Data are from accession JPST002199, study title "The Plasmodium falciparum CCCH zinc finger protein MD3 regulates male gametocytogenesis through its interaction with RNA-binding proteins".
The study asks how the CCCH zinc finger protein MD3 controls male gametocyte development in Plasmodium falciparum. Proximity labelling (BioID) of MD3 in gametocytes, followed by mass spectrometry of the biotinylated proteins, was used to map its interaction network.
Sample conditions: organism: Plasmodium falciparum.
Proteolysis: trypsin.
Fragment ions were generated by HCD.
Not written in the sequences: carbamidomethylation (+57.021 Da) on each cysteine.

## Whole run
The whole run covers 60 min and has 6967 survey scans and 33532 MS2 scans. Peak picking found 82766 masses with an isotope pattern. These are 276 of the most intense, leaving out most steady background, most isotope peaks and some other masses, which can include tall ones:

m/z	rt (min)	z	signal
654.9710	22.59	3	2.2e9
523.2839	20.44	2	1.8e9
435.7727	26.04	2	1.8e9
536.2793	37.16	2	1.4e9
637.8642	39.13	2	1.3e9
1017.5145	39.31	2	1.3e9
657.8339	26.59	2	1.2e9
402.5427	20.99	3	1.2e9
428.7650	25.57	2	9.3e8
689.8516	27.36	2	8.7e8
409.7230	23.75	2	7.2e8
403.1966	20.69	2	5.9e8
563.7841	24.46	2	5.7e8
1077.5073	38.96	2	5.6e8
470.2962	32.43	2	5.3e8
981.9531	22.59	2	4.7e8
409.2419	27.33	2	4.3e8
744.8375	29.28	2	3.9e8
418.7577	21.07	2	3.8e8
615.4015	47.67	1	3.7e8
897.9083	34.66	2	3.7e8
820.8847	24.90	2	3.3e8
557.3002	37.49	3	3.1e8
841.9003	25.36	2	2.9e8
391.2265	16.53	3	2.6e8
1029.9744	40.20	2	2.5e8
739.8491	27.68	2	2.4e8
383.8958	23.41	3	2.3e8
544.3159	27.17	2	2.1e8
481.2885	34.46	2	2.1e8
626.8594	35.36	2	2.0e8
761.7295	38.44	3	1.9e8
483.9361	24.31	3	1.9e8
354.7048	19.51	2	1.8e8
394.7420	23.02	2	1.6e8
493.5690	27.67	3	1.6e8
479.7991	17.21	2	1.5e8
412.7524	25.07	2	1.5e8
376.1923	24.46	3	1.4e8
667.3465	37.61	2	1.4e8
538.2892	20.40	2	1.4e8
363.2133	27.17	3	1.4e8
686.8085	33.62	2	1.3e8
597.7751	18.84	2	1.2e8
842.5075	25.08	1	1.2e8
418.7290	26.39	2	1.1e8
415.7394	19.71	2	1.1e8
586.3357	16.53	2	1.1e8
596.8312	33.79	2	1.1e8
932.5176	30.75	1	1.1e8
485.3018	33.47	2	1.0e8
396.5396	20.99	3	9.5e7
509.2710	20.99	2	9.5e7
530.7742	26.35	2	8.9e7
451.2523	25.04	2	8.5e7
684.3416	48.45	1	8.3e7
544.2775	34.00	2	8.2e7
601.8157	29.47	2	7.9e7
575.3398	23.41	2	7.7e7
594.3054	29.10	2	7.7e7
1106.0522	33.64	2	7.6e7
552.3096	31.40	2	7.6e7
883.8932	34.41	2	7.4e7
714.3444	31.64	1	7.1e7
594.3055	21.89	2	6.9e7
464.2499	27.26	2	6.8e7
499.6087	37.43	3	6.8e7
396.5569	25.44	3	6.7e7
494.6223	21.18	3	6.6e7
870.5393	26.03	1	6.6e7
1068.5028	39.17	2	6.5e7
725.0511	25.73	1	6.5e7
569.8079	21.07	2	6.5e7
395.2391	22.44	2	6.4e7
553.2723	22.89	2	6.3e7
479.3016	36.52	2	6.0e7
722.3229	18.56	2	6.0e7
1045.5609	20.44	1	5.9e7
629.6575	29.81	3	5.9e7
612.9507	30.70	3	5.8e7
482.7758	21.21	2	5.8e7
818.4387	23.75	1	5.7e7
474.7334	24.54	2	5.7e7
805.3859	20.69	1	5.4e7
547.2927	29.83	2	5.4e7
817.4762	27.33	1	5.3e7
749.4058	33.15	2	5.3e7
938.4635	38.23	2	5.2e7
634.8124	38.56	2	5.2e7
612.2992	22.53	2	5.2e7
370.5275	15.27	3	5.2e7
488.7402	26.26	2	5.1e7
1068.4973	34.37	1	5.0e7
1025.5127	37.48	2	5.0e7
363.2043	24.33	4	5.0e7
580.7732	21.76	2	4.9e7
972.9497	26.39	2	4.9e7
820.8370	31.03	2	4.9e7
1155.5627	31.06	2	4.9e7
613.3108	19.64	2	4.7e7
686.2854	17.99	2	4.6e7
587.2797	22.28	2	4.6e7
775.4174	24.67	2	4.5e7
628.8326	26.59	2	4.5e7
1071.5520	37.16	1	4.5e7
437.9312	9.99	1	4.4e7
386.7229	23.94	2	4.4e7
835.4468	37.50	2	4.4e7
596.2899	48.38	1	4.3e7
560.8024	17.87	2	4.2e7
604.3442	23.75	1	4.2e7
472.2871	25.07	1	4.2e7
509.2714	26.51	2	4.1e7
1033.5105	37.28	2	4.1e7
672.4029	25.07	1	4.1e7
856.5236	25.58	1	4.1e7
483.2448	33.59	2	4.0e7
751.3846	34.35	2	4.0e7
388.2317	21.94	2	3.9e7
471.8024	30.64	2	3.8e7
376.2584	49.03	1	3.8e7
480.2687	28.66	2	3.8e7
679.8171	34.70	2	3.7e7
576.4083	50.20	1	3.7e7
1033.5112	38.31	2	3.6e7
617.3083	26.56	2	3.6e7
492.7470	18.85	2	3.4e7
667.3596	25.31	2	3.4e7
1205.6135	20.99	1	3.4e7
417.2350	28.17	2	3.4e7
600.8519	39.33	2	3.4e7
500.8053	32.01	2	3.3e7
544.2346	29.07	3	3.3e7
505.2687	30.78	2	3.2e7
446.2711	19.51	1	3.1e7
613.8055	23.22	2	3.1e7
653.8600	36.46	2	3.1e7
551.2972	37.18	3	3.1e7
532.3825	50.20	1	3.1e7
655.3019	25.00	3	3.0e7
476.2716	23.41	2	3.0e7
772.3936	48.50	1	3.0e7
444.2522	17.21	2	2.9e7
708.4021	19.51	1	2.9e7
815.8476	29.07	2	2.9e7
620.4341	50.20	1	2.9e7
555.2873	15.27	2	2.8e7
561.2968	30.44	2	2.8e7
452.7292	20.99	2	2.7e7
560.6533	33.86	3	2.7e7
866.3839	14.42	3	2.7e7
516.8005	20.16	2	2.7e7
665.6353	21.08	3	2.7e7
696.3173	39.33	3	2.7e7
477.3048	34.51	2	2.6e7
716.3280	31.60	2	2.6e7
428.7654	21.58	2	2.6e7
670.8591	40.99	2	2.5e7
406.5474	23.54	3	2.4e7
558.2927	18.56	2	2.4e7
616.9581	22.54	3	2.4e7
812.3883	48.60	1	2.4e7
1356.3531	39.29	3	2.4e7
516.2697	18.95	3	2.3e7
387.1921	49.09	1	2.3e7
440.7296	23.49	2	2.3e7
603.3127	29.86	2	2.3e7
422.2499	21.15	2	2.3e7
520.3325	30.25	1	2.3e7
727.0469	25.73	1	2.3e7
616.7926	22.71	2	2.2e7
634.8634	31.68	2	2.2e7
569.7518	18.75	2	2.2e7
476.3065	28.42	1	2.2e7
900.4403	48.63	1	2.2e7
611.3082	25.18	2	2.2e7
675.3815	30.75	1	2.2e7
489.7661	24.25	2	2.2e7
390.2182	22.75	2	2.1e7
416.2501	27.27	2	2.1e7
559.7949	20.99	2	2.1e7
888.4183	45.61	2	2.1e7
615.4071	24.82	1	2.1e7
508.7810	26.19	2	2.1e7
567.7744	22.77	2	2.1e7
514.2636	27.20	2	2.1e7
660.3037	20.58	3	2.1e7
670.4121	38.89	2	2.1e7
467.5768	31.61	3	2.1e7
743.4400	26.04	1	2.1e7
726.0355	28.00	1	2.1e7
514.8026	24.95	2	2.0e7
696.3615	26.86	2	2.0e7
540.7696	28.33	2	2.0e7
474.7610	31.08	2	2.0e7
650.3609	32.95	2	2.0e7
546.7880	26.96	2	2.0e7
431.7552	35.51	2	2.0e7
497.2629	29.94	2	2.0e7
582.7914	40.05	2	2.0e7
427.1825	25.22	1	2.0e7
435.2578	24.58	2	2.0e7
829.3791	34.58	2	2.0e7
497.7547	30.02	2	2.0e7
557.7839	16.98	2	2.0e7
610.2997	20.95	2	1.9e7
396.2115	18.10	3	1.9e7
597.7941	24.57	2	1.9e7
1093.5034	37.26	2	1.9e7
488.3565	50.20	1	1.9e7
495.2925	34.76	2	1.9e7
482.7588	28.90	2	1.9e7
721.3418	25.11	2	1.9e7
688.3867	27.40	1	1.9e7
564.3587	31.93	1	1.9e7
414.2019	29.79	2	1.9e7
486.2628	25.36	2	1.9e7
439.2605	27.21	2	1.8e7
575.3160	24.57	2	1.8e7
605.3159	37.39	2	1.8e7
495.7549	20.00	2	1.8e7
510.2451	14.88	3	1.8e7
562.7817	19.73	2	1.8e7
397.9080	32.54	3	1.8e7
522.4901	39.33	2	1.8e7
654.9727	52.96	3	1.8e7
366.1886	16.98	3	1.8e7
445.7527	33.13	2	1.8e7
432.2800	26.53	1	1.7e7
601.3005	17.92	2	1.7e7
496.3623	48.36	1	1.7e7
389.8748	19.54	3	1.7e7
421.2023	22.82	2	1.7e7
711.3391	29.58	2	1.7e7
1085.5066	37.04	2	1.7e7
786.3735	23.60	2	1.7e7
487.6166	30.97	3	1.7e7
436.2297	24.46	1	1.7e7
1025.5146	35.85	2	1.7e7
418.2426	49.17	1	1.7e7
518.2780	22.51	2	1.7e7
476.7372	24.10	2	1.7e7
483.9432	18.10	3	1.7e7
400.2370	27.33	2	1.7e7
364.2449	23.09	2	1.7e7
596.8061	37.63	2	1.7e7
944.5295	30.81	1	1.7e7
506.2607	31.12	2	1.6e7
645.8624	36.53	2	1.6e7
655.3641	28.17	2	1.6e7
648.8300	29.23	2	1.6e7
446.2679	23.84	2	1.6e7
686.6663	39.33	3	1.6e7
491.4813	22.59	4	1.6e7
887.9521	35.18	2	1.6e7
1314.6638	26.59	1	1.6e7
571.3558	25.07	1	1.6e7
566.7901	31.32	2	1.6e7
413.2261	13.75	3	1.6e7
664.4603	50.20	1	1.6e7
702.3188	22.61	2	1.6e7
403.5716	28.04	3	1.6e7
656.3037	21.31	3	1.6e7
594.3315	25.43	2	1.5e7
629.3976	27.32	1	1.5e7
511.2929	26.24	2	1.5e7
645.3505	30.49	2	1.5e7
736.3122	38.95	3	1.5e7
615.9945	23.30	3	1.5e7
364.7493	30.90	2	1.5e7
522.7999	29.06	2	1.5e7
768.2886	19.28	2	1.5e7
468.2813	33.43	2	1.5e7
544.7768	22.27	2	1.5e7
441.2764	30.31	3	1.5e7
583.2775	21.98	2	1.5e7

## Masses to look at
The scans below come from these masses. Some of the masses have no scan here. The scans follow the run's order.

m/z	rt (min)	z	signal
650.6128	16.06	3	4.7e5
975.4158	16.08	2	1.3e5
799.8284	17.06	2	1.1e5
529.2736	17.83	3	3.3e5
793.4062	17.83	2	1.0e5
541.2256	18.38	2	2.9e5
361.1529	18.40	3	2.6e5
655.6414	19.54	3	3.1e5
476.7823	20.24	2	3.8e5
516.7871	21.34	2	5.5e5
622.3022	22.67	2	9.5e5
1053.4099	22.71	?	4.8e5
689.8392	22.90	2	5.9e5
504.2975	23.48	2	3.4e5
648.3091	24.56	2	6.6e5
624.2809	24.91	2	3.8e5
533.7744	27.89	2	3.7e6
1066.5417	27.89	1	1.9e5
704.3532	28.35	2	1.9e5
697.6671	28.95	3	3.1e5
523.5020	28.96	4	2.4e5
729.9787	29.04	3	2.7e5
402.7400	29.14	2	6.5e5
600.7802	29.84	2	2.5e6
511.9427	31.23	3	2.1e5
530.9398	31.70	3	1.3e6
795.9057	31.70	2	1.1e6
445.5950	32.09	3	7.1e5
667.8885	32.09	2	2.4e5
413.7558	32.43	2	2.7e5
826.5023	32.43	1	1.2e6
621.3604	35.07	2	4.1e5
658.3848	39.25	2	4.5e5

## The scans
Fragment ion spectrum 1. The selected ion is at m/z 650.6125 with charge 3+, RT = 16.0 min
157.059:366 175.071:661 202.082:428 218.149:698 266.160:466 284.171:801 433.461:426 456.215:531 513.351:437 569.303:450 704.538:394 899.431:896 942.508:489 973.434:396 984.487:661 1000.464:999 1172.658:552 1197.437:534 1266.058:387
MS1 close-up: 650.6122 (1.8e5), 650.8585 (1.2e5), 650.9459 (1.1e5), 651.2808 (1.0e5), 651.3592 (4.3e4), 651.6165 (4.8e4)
Peptide call: SSSNNTNNMTSNEIGDHK, probability 90%
Fragment ions: 284.171 (y(2)), 456.215 (y(4)), 569.303 (y(5)), 899.431 (y(8)), 1000.464 (y(9)), 175.071 (b(2)), 266.160 (y(2)-H2O), 157.059 (b(2)-H2O), 202.082 (internal SN)

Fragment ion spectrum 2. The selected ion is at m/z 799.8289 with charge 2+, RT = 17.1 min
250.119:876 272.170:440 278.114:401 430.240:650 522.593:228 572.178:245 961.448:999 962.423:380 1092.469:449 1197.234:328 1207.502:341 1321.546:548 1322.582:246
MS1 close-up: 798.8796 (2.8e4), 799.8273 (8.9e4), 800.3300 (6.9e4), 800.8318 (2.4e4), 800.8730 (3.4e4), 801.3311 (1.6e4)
Peptide call: NYNDMSTNNDGTPR, probability 90%
Fragment ions: 272.170 (y(2)), 430.240 (y(4)), 1092.469 (y(10)), 1207.502 (y(11)), 1321.546 (y(12)), 278.114 (b(2)), 250.119 (a(2))

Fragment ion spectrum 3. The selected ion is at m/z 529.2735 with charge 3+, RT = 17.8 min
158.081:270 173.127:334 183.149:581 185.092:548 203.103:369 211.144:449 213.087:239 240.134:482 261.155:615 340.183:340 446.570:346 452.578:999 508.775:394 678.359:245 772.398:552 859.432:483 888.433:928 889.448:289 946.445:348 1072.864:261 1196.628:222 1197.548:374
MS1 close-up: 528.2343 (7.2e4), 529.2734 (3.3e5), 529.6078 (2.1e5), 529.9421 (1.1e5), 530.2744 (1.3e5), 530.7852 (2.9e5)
Peptide call: ETPLEKPSNTVENK, probability 90%
Fragment ions: 261.155 (y(2)), 888.433 (y(8)), 508.775 (y(9)^2), 678.359 (y(12)^2), 452.578 (y(12)^3), 1196.628 (b(11)), 213.087 (b(2)-H2O), 203.103 (a(2)), 340.183 (internal PLE)

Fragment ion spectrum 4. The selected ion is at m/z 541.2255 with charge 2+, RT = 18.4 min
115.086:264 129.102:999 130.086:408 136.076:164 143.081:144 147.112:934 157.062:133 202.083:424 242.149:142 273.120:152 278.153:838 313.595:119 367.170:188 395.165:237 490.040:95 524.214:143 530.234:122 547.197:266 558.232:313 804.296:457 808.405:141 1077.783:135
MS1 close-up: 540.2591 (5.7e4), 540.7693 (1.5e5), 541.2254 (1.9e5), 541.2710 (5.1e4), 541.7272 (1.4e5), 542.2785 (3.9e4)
Peptide call: AADHYMDMK, probability 99%
Fragment ions: 147.112 (y(1)), 278.153 (y(2)), 524.214 (y(4)), 143.081 (b(2)), 395.165 (b(4)), 558.232 (b(5)), 804.296 (b(7)), 129.102 (y(1)-H2O), 130.086 (y(1)-NH3), 115.086 (a(2)), 367.170 (a(4)), 530.234 (a(5)), 547.197 (internal DHYM), 136.076 (immonium Y)

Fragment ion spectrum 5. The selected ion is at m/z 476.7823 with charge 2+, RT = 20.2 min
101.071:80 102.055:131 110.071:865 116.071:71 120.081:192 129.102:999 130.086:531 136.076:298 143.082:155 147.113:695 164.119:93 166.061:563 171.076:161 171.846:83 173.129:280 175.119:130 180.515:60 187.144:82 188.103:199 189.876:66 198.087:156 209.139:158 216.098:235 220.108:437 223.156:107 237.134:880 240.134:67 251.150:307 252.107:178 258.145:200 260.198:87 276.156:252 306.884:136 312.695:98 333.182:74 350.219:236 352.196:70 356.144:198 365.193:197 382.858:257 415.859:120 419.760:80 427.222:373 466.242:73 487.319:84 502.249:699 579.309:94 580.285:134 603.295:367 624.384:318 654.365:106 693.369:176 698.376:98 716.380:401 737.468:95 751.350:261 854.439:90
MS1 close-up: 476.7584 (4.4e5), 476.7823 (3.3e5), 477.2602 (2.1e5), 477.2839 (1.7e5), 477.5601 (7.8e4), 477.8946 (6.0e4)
Peptide call: NTIHNIIK, probability 99%
Fragment ions: 147.113 (y(1)), 260.198 (y(2)), 624.384 (y(5)), 312.695 (y(5)^2), 737.468 (y(6)), 419.760 (y(7)^2), 216.098 (b(2)), 466.242 (b(4)), 580.285 (b(5)), 693.369 (b(6)), 129.102 (y(1)-H2O), 130.086 (y(1)-NH3), 198.087 (b(2)-H2O), 188.103 (a(2)), 352.196 (internal TIH), 365.193 (internal IHN), 110.071 (immonium H)

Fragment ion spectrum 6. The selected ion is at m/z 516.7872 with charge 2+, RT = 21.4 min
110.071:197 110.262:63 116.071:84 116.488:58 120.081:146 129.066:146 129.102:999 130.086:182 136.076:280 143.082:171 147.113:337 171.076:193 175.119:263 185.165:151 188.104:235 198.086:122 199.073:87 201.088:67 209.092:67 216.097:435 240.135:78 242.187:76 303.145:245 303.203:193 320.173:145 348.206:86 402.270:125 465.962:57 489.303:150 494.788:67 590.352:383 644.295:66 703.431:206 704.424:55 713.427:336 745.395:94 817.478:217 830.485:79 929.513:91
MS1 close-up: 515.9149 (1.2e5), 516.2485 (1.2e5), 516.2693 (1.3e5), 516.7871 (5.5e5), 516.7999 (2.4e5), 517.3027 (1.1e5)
Peptide call: NTNITSVGVK, probability 99%
Fragment ions: 147.113 (y(1)), 303.203 (y(3)), 402.270 (y(4)), 489.303 (y(5)), 590.352 (y(6)), 703.431 (y(7)), 817.478 (y(8)), 216.097 (b(2)), 129.102 (y(1)-H2O), 130.086 (y(1)-NH3), 198.086 (b(2)-H2O), 199.073 (b(2)-NH3), 188.104 (a(2))

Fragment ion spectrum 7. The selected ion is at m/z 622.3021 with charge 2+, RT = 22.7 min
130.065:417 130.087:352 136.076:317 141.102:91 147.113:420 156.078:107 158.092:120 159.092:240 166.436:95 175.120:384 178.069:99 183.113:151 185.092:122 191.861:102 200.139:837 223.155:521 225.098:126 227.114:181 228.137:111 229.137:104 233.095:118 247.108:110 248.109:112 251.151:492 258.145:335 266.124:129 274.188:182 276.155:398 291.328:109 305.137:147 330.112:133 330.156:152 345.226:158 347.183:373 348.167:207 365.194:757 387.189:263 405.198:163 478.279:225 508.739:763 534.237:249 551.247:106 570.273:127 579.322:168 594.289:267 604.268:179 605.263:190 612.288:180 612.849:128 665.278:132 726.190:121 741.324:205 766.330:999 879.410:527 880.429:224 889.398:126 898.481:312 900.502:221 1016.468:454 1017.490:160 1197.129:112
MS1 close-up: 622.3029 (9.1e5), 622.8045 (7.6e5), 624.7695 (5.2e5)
Peptide call: NIHITMEEEK, probability 99%
Fragment ions: 147.113 (y(1)), 276.155 (y(2)), 405.198 (y(3)), 534.237 (y(4)), 665.278 (y(5)), 766.330 (y(6)), 879.410 (y(7)), 1016.468 (y(8)), 508.739 (y(8)^2), 228.137 (b(2)), 365.194 (b(3)), 478.279 (b(4)), 579.322 (b(5)), 130.087 (y(1)-NH3), 258.145 (y(2)-H2O), 387.189 (y(3)-H2O), 347.183 (b(3)-H2O), 348.167 (b(3)-NH3), 200.139 (a(2)), 223.155 (internal IH-CO), 233.095 (internal TM), 251.151 (internal IH)

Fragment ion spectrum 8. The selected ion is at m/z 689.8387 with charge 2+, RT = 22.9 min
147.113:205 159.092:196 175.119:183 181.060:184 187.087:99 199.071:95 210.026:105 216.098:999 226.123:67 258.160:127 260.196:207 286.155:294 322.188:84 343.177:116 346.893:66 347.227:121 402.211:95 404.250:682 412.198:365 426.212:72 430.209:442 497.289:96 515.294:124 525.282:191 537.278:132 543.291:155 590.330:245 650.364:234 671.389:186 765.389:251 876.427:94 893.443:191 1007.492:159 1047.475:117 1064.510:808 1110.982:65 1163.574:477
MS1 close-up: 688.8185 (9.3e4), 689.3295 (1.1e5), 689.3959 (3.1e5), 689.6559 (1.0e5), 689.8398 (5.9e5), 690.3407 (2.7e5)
Peptide call: SQVGNQDINTFR, probability 99%
Fragment ions: 175.119 (y(1)), 322.188 (y(2)), 537.278 (y(4)), 650.364 (y(5)), 765.389 (y(6)), 893.443 (y(7)), 1007.492 (y(8)), 1064.510 (y(9)), 1163.574 (y(10)), 216.098 (b(2)), 876.427 (y(7)-NH3), 1047.475 (y(9)-NH3), 199.071 (b(2)-NH3)

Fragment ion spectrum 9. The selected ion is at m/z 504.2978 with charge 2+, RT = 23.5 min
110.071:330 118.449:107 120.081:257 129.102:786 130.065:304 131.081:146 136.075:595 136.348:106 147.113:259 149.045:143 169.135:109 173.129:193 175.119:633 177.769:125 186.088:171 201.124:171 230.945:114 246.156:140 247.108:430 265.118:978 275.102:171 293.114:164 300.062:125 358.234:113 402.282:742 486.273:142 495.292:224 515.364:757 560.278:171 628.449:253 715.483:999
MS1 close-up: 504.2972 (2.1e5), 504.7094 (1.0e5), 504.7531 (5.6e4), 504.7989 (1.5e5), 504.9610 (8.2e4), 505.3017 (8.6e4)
Peptide call: EYSLIVKR, probability 99%
Fragment ions: 175.119 (y(1)), 402.282 (y(3)), 515.364 (y(4)), 628.449 (y(5)), 715.483 (y(6)), 293.114 (b(2)), 275.102 (b(2)-H2O), 265.118 (a(2)), 495.292 (p-H2O^2), 173.129 (internal SL-CO), 201.124 (internal SL), 136.075 (immonium Y)

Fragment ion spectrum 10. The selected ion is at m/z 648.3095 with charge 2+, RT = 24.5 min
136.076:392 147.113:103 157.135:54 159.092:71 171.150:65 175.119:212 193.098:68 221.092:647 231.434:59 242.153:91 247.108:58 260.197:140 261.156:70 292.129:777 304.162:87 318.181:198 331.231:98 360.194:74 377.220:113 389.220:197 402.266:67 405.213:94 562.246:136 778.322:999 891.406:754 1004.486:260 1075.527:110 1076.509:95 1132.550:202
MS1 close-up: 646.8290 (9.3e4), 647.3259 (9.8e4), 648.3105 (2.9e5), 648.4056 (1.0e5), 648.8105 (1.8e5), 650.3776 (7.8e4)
Peptide call: YGALISEEEER, probability 99%
Fragment ions: 175.119 (y(1)), 304.162 (y(2)), 562.246 (y(4)), 778.322 (y(6)), 891.406 (y(7)), 1004.486 (y(8)), 1075.527 (y(9)), 1132.550 (y(10)), 221.092 (b(2)), 292.129 (b(3)), 405.213 (b(4)), 193.098 (a(2)), 377.220 (a(4)), 136.076 (immonium Y)

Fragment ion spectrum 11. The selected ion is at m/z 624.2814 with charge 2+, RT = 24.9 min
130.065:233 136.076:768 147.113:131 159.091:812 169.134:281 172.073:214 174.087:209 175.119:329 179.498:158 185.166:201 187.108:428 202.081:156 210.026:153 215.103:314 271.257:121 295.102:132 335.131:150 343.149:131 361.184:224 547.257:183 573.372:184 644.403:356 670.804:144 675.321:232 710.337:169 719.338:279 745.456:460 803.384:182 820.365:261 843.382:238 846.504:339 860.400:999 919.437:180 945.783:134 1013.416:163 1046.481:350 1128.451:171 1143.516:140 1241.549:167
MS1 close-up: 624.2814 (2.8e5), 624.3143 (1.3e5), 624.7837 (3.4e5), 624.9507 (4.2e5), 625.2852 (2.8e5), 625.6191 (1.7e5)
Peptide call: NSWGQQWGER, probability 99%
Fragment ions: 175.119 (y(1)), 361.184 (y(3)), 547.257 (y(4)), 675.321 (y(5)), 803.384 (y(6)), 860.400 (y(7)), 1046.481 (y(8)), 202.081 (b(2)), 843.382 (y(7)-NH3), 174.087 (a(2)), 159.091 (immonium W)

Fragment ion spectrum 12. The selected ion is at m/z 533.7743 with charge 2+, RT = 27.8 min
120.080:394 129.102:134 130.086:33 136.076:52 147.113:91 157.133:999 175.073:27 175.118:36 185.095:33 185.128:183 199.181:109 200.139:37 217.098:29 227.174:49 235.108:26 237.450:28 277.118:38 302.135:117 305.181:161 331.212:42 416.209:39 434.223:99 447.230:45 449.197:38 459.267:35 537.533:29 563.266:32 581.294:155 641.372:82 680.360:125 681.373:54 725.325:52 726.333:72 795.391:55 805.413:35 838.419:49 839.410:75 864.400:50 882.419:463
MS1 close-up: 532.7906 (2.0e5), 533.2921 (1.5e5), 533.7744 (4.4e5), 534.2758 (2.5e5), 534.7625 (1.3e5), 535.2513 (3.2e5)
Peptide call: AISDVFEGTK, probability 99%
Fragment ions: 147.113 (y(1)), 305.181 (y(3)), 434.223 (y(4)), 581.294 (y(5)), 680.360 (y(6)), 795.391 (y(7)), 882.419 (y(8)), 185.128 (b(2)), 129.102 (y(1)-H2O), 130.086 (y(1)-NH3), 416.209 (y(4)-H2O), 864.400 (y(8)-H2O), 157.133 (a(2)), 277.118 (internal FE), 302.135 (internal SDV), 120.080 (immonium F)

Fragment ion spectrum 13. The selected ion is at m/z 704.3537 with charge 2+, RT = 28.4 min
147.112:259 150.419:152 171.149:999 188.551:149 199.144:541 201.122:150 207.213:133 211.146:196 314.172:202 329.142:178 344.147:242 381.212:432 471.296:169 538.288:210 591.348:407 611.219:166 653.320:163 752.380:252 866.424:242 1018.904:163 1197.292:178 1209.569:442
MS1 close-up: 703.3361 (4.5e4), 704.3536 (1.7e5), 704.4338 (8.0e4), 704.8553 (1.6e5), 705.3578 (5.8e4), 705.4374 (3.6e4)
Peptide call: VVEDVNVDYDIK, probability 99%
Fragment ions: 147.112 (y(1)), 538.288 (y(4)), 653.320 (y(5)), 752.380 (y(6)), 866.424 (y(7)), 1209.569 (y(10)), 199.144 (b(2)), 171.149 (a(2)), 344.147 (internal VED)

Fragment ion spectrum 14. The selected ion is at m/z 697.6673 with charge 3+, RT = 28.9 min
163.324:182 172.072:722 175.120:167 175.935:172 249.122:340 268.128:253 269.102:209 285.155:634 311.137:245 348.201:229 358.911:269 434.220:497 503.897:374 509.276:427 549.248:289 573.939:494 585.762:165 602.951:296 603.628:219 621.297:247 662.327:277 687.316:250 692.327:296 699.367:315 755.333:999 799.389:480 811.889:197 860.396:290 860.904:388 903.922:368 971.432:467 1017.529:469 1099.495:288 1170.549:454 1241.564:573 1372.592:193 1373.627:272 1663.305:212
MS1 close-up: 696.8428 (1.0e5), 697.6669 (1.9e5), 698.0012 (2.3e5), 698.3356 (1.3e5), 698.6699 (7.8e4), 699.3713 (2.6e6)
Peptide call: NGLSPIHMAAQGDHLDCVR, probability 99%
Fragment ions: 175.120 (y(1)), 434.220 (y(3)), 549.248 (y(4)), 662.327 (y(5)), 799.389 (y(6)), 971.432 (y(8)), 1099.495 (y(9)), 1170.549 (y(10)), 585.762 (y(10)^2), 1241.564 (y(11)), 621.297 (y(11)^2), 1372.592 (y(12)), 755.333 (y(13)^2), 811.889 (y(14)^2), 860.396 (y(15)^2), 903.922 (y(16)^2), 602.951 (y(16)^3), 172.072 (b(2)), 285.155 (b(3)), 268.128 (b(3)-NH3), 348.201 (internal PIH), 860.904 (y(15)^2 13C)

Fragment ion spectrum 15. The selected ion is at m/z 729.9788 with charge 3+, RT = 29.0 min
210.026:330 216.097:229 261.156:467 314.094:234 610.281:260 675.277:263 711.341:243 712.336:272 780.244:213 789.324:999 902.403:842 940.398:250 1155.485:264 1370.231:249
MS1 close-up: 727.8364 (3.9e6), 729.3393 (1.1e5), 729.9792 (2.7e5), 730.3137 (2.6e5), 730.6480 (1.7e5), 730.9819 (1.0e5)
Peptide call: SSTDHFNIMNTNDTSFDNK, probability 90%
Fragment ions: 261.156 (y(2)), 610.281 (y(5)), 711.341 (y(6)), 940.398 (y(8)), 1155.485 (y(10)), 675.277 (b(6)), 789.324 (b(7)), 902.403 (b(8)), 216.097 (internal NT)

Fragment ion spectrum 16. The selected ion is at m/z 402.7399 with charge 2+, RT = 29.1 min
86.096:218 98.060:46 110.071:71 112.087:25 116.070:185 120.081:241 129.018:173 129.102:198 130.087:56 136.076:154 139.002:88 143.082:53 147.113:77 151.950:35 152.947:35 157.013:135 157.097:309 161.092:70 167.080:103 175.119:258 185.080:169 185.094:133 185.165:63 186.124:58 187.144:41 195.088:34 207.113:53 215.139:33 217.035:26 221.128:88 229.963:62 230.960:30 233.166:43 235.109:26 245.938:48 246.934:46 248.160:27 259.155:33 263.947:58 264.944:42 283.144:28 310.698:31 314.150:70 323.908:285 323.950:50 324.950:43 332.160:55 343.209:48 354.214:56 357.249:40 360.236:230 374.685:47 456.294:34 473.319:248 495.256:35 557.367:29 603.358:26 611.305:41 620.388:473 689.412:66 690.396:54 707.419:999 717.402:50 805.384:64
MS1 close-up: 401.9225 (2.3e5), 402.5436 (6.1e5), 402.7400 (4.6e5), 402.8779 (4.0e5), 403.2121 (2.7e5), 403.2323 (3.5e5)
Peptide call: PSFLGKR, probability 98%
Fragment ions: 175.119 (y(1)), 360.236 (y(3)), 473.319 (y(4)), 620.388 (y(5)), 310.698 (y(5)^2), 707.419 (y(6)), 354.214 (y(6)^2), 185.094 (b(2)), 332.160 (b(3)), 343.209 (y(3)-NH3), 456.294 (y(4)-NH3), 603.358 (y(5)-NH3), 689.412 (y(6)-H2O), 690.396 (y(6)-NH3), 167.080 (b(2)-H2O), 314.150 (b(3)-H2O), 157.097 (a(2)), 186.124 (internal GK), 207.113 (internal SF-CO), 235.109 (internal SF), 86.096 (immonium L/I), 112.087 (immonium R-NH3), 120.081 (immonium F)

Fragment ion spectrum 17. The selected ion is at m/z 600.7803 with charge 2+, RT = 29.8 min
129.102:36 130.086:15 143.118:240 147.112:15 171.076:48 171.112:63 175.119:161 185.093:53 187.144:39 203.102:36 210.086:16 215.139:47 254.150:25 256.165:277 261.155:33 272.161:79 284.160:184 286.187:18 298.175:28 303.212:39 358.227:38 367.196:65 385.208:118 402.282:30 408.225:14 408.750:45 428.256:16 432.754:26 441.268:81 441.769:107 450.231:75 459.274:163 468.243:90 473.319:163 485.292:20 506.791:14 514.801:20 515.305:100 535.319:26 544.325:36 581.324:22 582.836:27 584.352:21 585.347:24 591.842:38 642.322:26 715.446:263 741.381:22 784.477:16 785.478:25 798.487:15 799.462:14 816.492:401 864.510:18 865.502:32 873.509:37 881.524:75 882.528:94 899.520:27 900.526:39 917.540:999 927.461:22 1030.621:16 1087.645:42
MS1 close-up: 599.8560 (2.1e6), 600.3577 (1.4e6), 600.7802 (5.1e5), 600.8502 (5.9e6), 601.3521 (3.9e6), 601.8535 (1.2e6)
Peptide call: DGTGEVSFFNK, probability 90%
Fragment ions: 147.112 (y(1)), 261.155 (y(2)), 408.225 (y(3)), 642.322 (y(5)), 741.381 (y(6)), 927.461 (y(8)), 129.102 (y(1)-H2O), 130.086 (y(1)-NH3)

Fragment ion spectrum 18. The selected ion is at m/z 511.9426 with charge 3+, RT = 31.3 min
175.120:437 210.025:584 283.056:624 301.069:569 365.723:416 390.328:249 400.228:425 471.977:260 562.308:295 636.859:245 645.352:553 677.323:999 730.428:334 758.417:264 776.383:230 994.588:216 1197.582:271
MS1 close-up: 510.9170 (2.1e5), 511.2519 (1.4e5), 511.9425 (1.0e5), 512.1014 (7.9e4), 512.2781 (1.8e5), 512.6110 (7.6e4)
Peptide call: FNIRNIVDTSAQR, probability 90%
Fragment ions: 175.120 (y(1)), 677.323 (y(6)), 776.383 (y(7)), 636.859 (y(11)^2), 645.352 (b(5)), 758.417 (b(6))

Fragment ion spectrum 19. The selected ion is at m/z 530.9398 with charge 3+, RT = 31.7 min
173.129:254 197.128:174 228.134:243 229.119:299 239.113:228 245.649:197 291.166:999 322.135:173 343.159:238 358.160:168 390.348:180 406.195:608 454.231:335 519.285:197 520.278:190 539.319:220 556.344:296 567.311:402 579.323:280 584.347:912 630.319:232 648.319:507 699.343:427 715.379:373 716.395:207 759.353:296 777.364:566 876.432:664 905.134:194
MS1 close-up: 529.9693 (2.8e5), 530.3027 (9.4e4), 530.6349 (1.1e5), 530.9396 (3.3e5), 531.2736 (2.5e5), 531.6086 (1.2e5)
Peptide call: KIDNLMVEELDGSK, probability 99%
Fragment ions: 291.166 (y(3)), 406.195 (y(4)), 519.285 (y(5)), 648.319 (y(6)), 777.364 (y(7)), 876.432 (y(8)), 584.347 (b(5)), 715.379 (b(6)), 630.319 (y(6)-H2O), 759.353 (y(7)-H2O), 454.231 (b(4)-NH3), 567.311 (b(5)-NH3), 556.344 (a(5)), 228.134 (internal NL), 229.119 (internal ID), 343.159 (internal IDN), 358.160 (internal VEE)

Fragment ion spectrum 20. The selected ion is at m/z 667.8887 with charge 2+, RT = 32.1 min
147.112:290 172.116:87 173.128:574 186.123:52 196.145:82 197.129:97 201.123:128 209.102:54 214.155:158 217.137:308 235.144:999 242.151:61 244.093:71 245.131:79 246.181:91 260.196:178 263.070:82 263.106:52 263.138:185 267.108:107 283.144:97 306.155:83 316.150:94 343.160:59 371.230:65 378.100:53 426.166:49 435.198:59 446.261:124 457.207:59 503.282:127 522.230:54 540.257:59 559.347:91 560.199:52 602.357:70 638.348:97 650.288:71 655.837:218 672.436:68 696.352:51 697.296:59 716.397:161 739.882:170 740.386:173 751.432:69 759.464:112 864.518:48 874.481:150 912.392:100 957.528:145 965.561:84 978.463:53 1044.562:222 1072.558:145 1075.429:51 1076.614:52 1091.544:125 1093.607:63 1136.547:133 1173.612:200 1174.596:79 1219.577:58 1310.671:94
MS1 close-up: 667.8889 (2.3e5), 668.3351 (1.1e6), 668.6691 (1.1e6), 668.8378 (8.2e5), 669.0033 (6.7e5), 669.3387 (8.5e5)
Peptide call: QIQTLIDTFKK, probability 90%
Fragment ions: 147.112 (y(1)), 638.348 (y(5)), 751.432 (y(6)), 864.518 (y(7)), 965.561 (y(8)), 242.151 (b(2)), 214.155 (a(2))
Probable second peptide in the scan: VYFDPAHESGAINVNEIK, charge 3, m/z 668.34; its peaks: 260.196 (y(2)), 263.138 (b(2)), 503.282 (y(4)), 957.528 (y(9)), 1044.562 (y(10)), 1173.612 (y(11)), 1310.671 (y(12))

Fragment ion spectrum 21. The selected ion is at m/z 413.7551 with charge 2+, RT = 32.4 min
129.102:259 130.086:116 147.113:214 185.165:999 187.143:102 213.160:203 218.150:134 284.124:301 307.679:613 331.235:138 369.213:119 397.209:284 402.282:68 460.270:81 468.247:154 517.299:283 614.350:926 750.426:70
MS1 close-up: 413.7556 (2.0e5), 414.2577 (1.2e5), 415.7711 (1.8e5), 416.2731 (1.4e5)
Peptide call: VLPGELAK, probability 99%
Fragment ions: 147.113 (y(1)), 218.150 (y(2)), 331.235 (y(3)), 460.270 (y(4)), 517.299 (y(5)), 614.350 (y(6)), 307.679 (y(6)^2), 213.160 (b(2)), 129.102 (y(1)-H2O), 130.086 (y(1)-NH3), 185.165 (a(2)), 284.124 (internal PGE), 397.209 (internal LPGE), 468.247 (internal PGELA)

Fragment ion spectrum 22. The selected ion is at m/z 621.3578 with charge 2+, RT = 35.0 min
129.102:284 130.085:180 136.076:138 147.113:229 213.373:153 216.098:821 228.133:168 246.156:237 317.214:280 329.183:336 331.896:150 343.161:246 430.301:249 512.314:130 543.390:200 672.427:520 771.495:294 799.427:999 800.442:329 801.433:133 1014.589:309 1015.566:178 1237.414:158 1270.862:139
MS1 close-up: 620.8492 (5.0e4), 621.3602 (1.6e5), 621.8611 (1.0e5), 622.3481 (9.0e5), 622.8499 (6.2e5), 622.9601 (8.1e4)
Peptide call: LNDQVEILGIK, probability 99%
Fragment ions: 147.113 (y(1)), 317.214 (y(3)), 430.301 (y(4)), 543.390 (y(5)), 672.427 (y(6)), 771.495 (y(7)), 1014.589 (y(9)), 228.133 (b(2)), 343.161 (b(3)), 129.102 (y(1)-H2O), 130.085 (y(1)-NH3)

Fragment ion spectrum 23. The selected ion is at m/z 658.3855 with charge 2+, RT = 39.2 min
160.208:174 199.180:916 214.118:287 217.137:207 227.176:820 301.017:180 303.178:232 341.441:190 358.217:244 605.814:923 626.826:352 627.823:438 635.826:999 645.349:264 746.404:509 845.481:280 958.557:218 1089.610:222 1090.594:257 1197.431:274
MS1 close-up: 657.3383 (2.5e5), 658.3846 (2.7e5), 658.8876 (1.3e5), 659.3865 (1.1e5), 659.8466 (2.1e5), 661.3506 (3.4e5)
Peptide call: LIMLVTGVDNIK, probability 90%
Fragment ions: 645.349 (y(6)), 746.404 (y(7)), 845.481 (y(8)), 958.557 (y(9)), 1089.610 (y(10)), 227.176 (b(2)), 358.217 (b(3)), 199.180 (a(2))

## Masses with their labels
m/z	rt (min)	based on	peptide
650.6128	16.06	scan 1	SSSNNTNNMTSNEIGDHK
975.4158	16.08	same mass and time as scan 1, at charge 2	SSSNNTNNMTSNEIGDHK
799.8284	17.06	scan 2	NYNDMSTNNDGTPR
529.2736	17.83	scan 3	ETPLEKPSNTVENK
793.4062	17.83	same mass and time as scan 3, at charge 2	ETPLEKPSNTVENK
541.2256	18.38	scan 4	AADHYMDMK
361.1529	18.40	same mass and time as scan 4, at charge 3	AADHYMDMK
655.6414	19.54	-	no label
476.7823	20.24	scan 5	NTIHNIIK
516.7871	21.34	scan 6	NTNITSVGVK
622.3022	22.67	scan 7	NIHITMEEEK
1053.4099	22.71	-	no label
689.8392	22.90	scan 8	SQVGNQDINTFR
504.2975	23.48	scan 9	EYSLIVKR
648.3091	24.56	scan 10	YGALISEEEER
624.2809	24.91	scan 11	NSWGQQWGER
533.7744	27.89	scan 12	AISDVFEGTK
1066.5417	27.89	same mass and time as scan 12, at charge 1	AISDVFEGTK
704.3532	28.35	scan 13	VVEDVNVDYDIK
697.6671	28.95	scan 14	NGLSPIHMAAQGDHLDCVR
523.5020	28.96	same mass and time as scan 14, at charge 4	NGLSPIHMAAQGDHLDCVR
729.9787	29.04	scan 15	SSTDHFNIMNTNDTSFDNK
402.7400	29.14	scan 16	PSFLGKR
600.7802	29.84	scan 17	DGTGEVSFFNK
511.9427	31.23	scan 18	FNIRNIVDTSAQR
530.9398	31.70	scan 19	KIDNLMVEELDGSK
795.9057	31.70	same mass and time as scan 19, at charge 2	KIDNLMVEELDGSK
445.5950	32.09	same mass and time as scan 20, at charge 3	QIQTLIDTFKK
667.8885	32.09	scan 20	QIQTLIDTFKK
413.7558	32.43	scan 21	VLPGELAK
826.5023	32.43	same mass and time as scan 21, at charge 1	VLPGELAK
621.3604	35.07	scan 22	LNDQVEILGIK
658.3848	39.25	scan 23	LIMLVTGVDNIK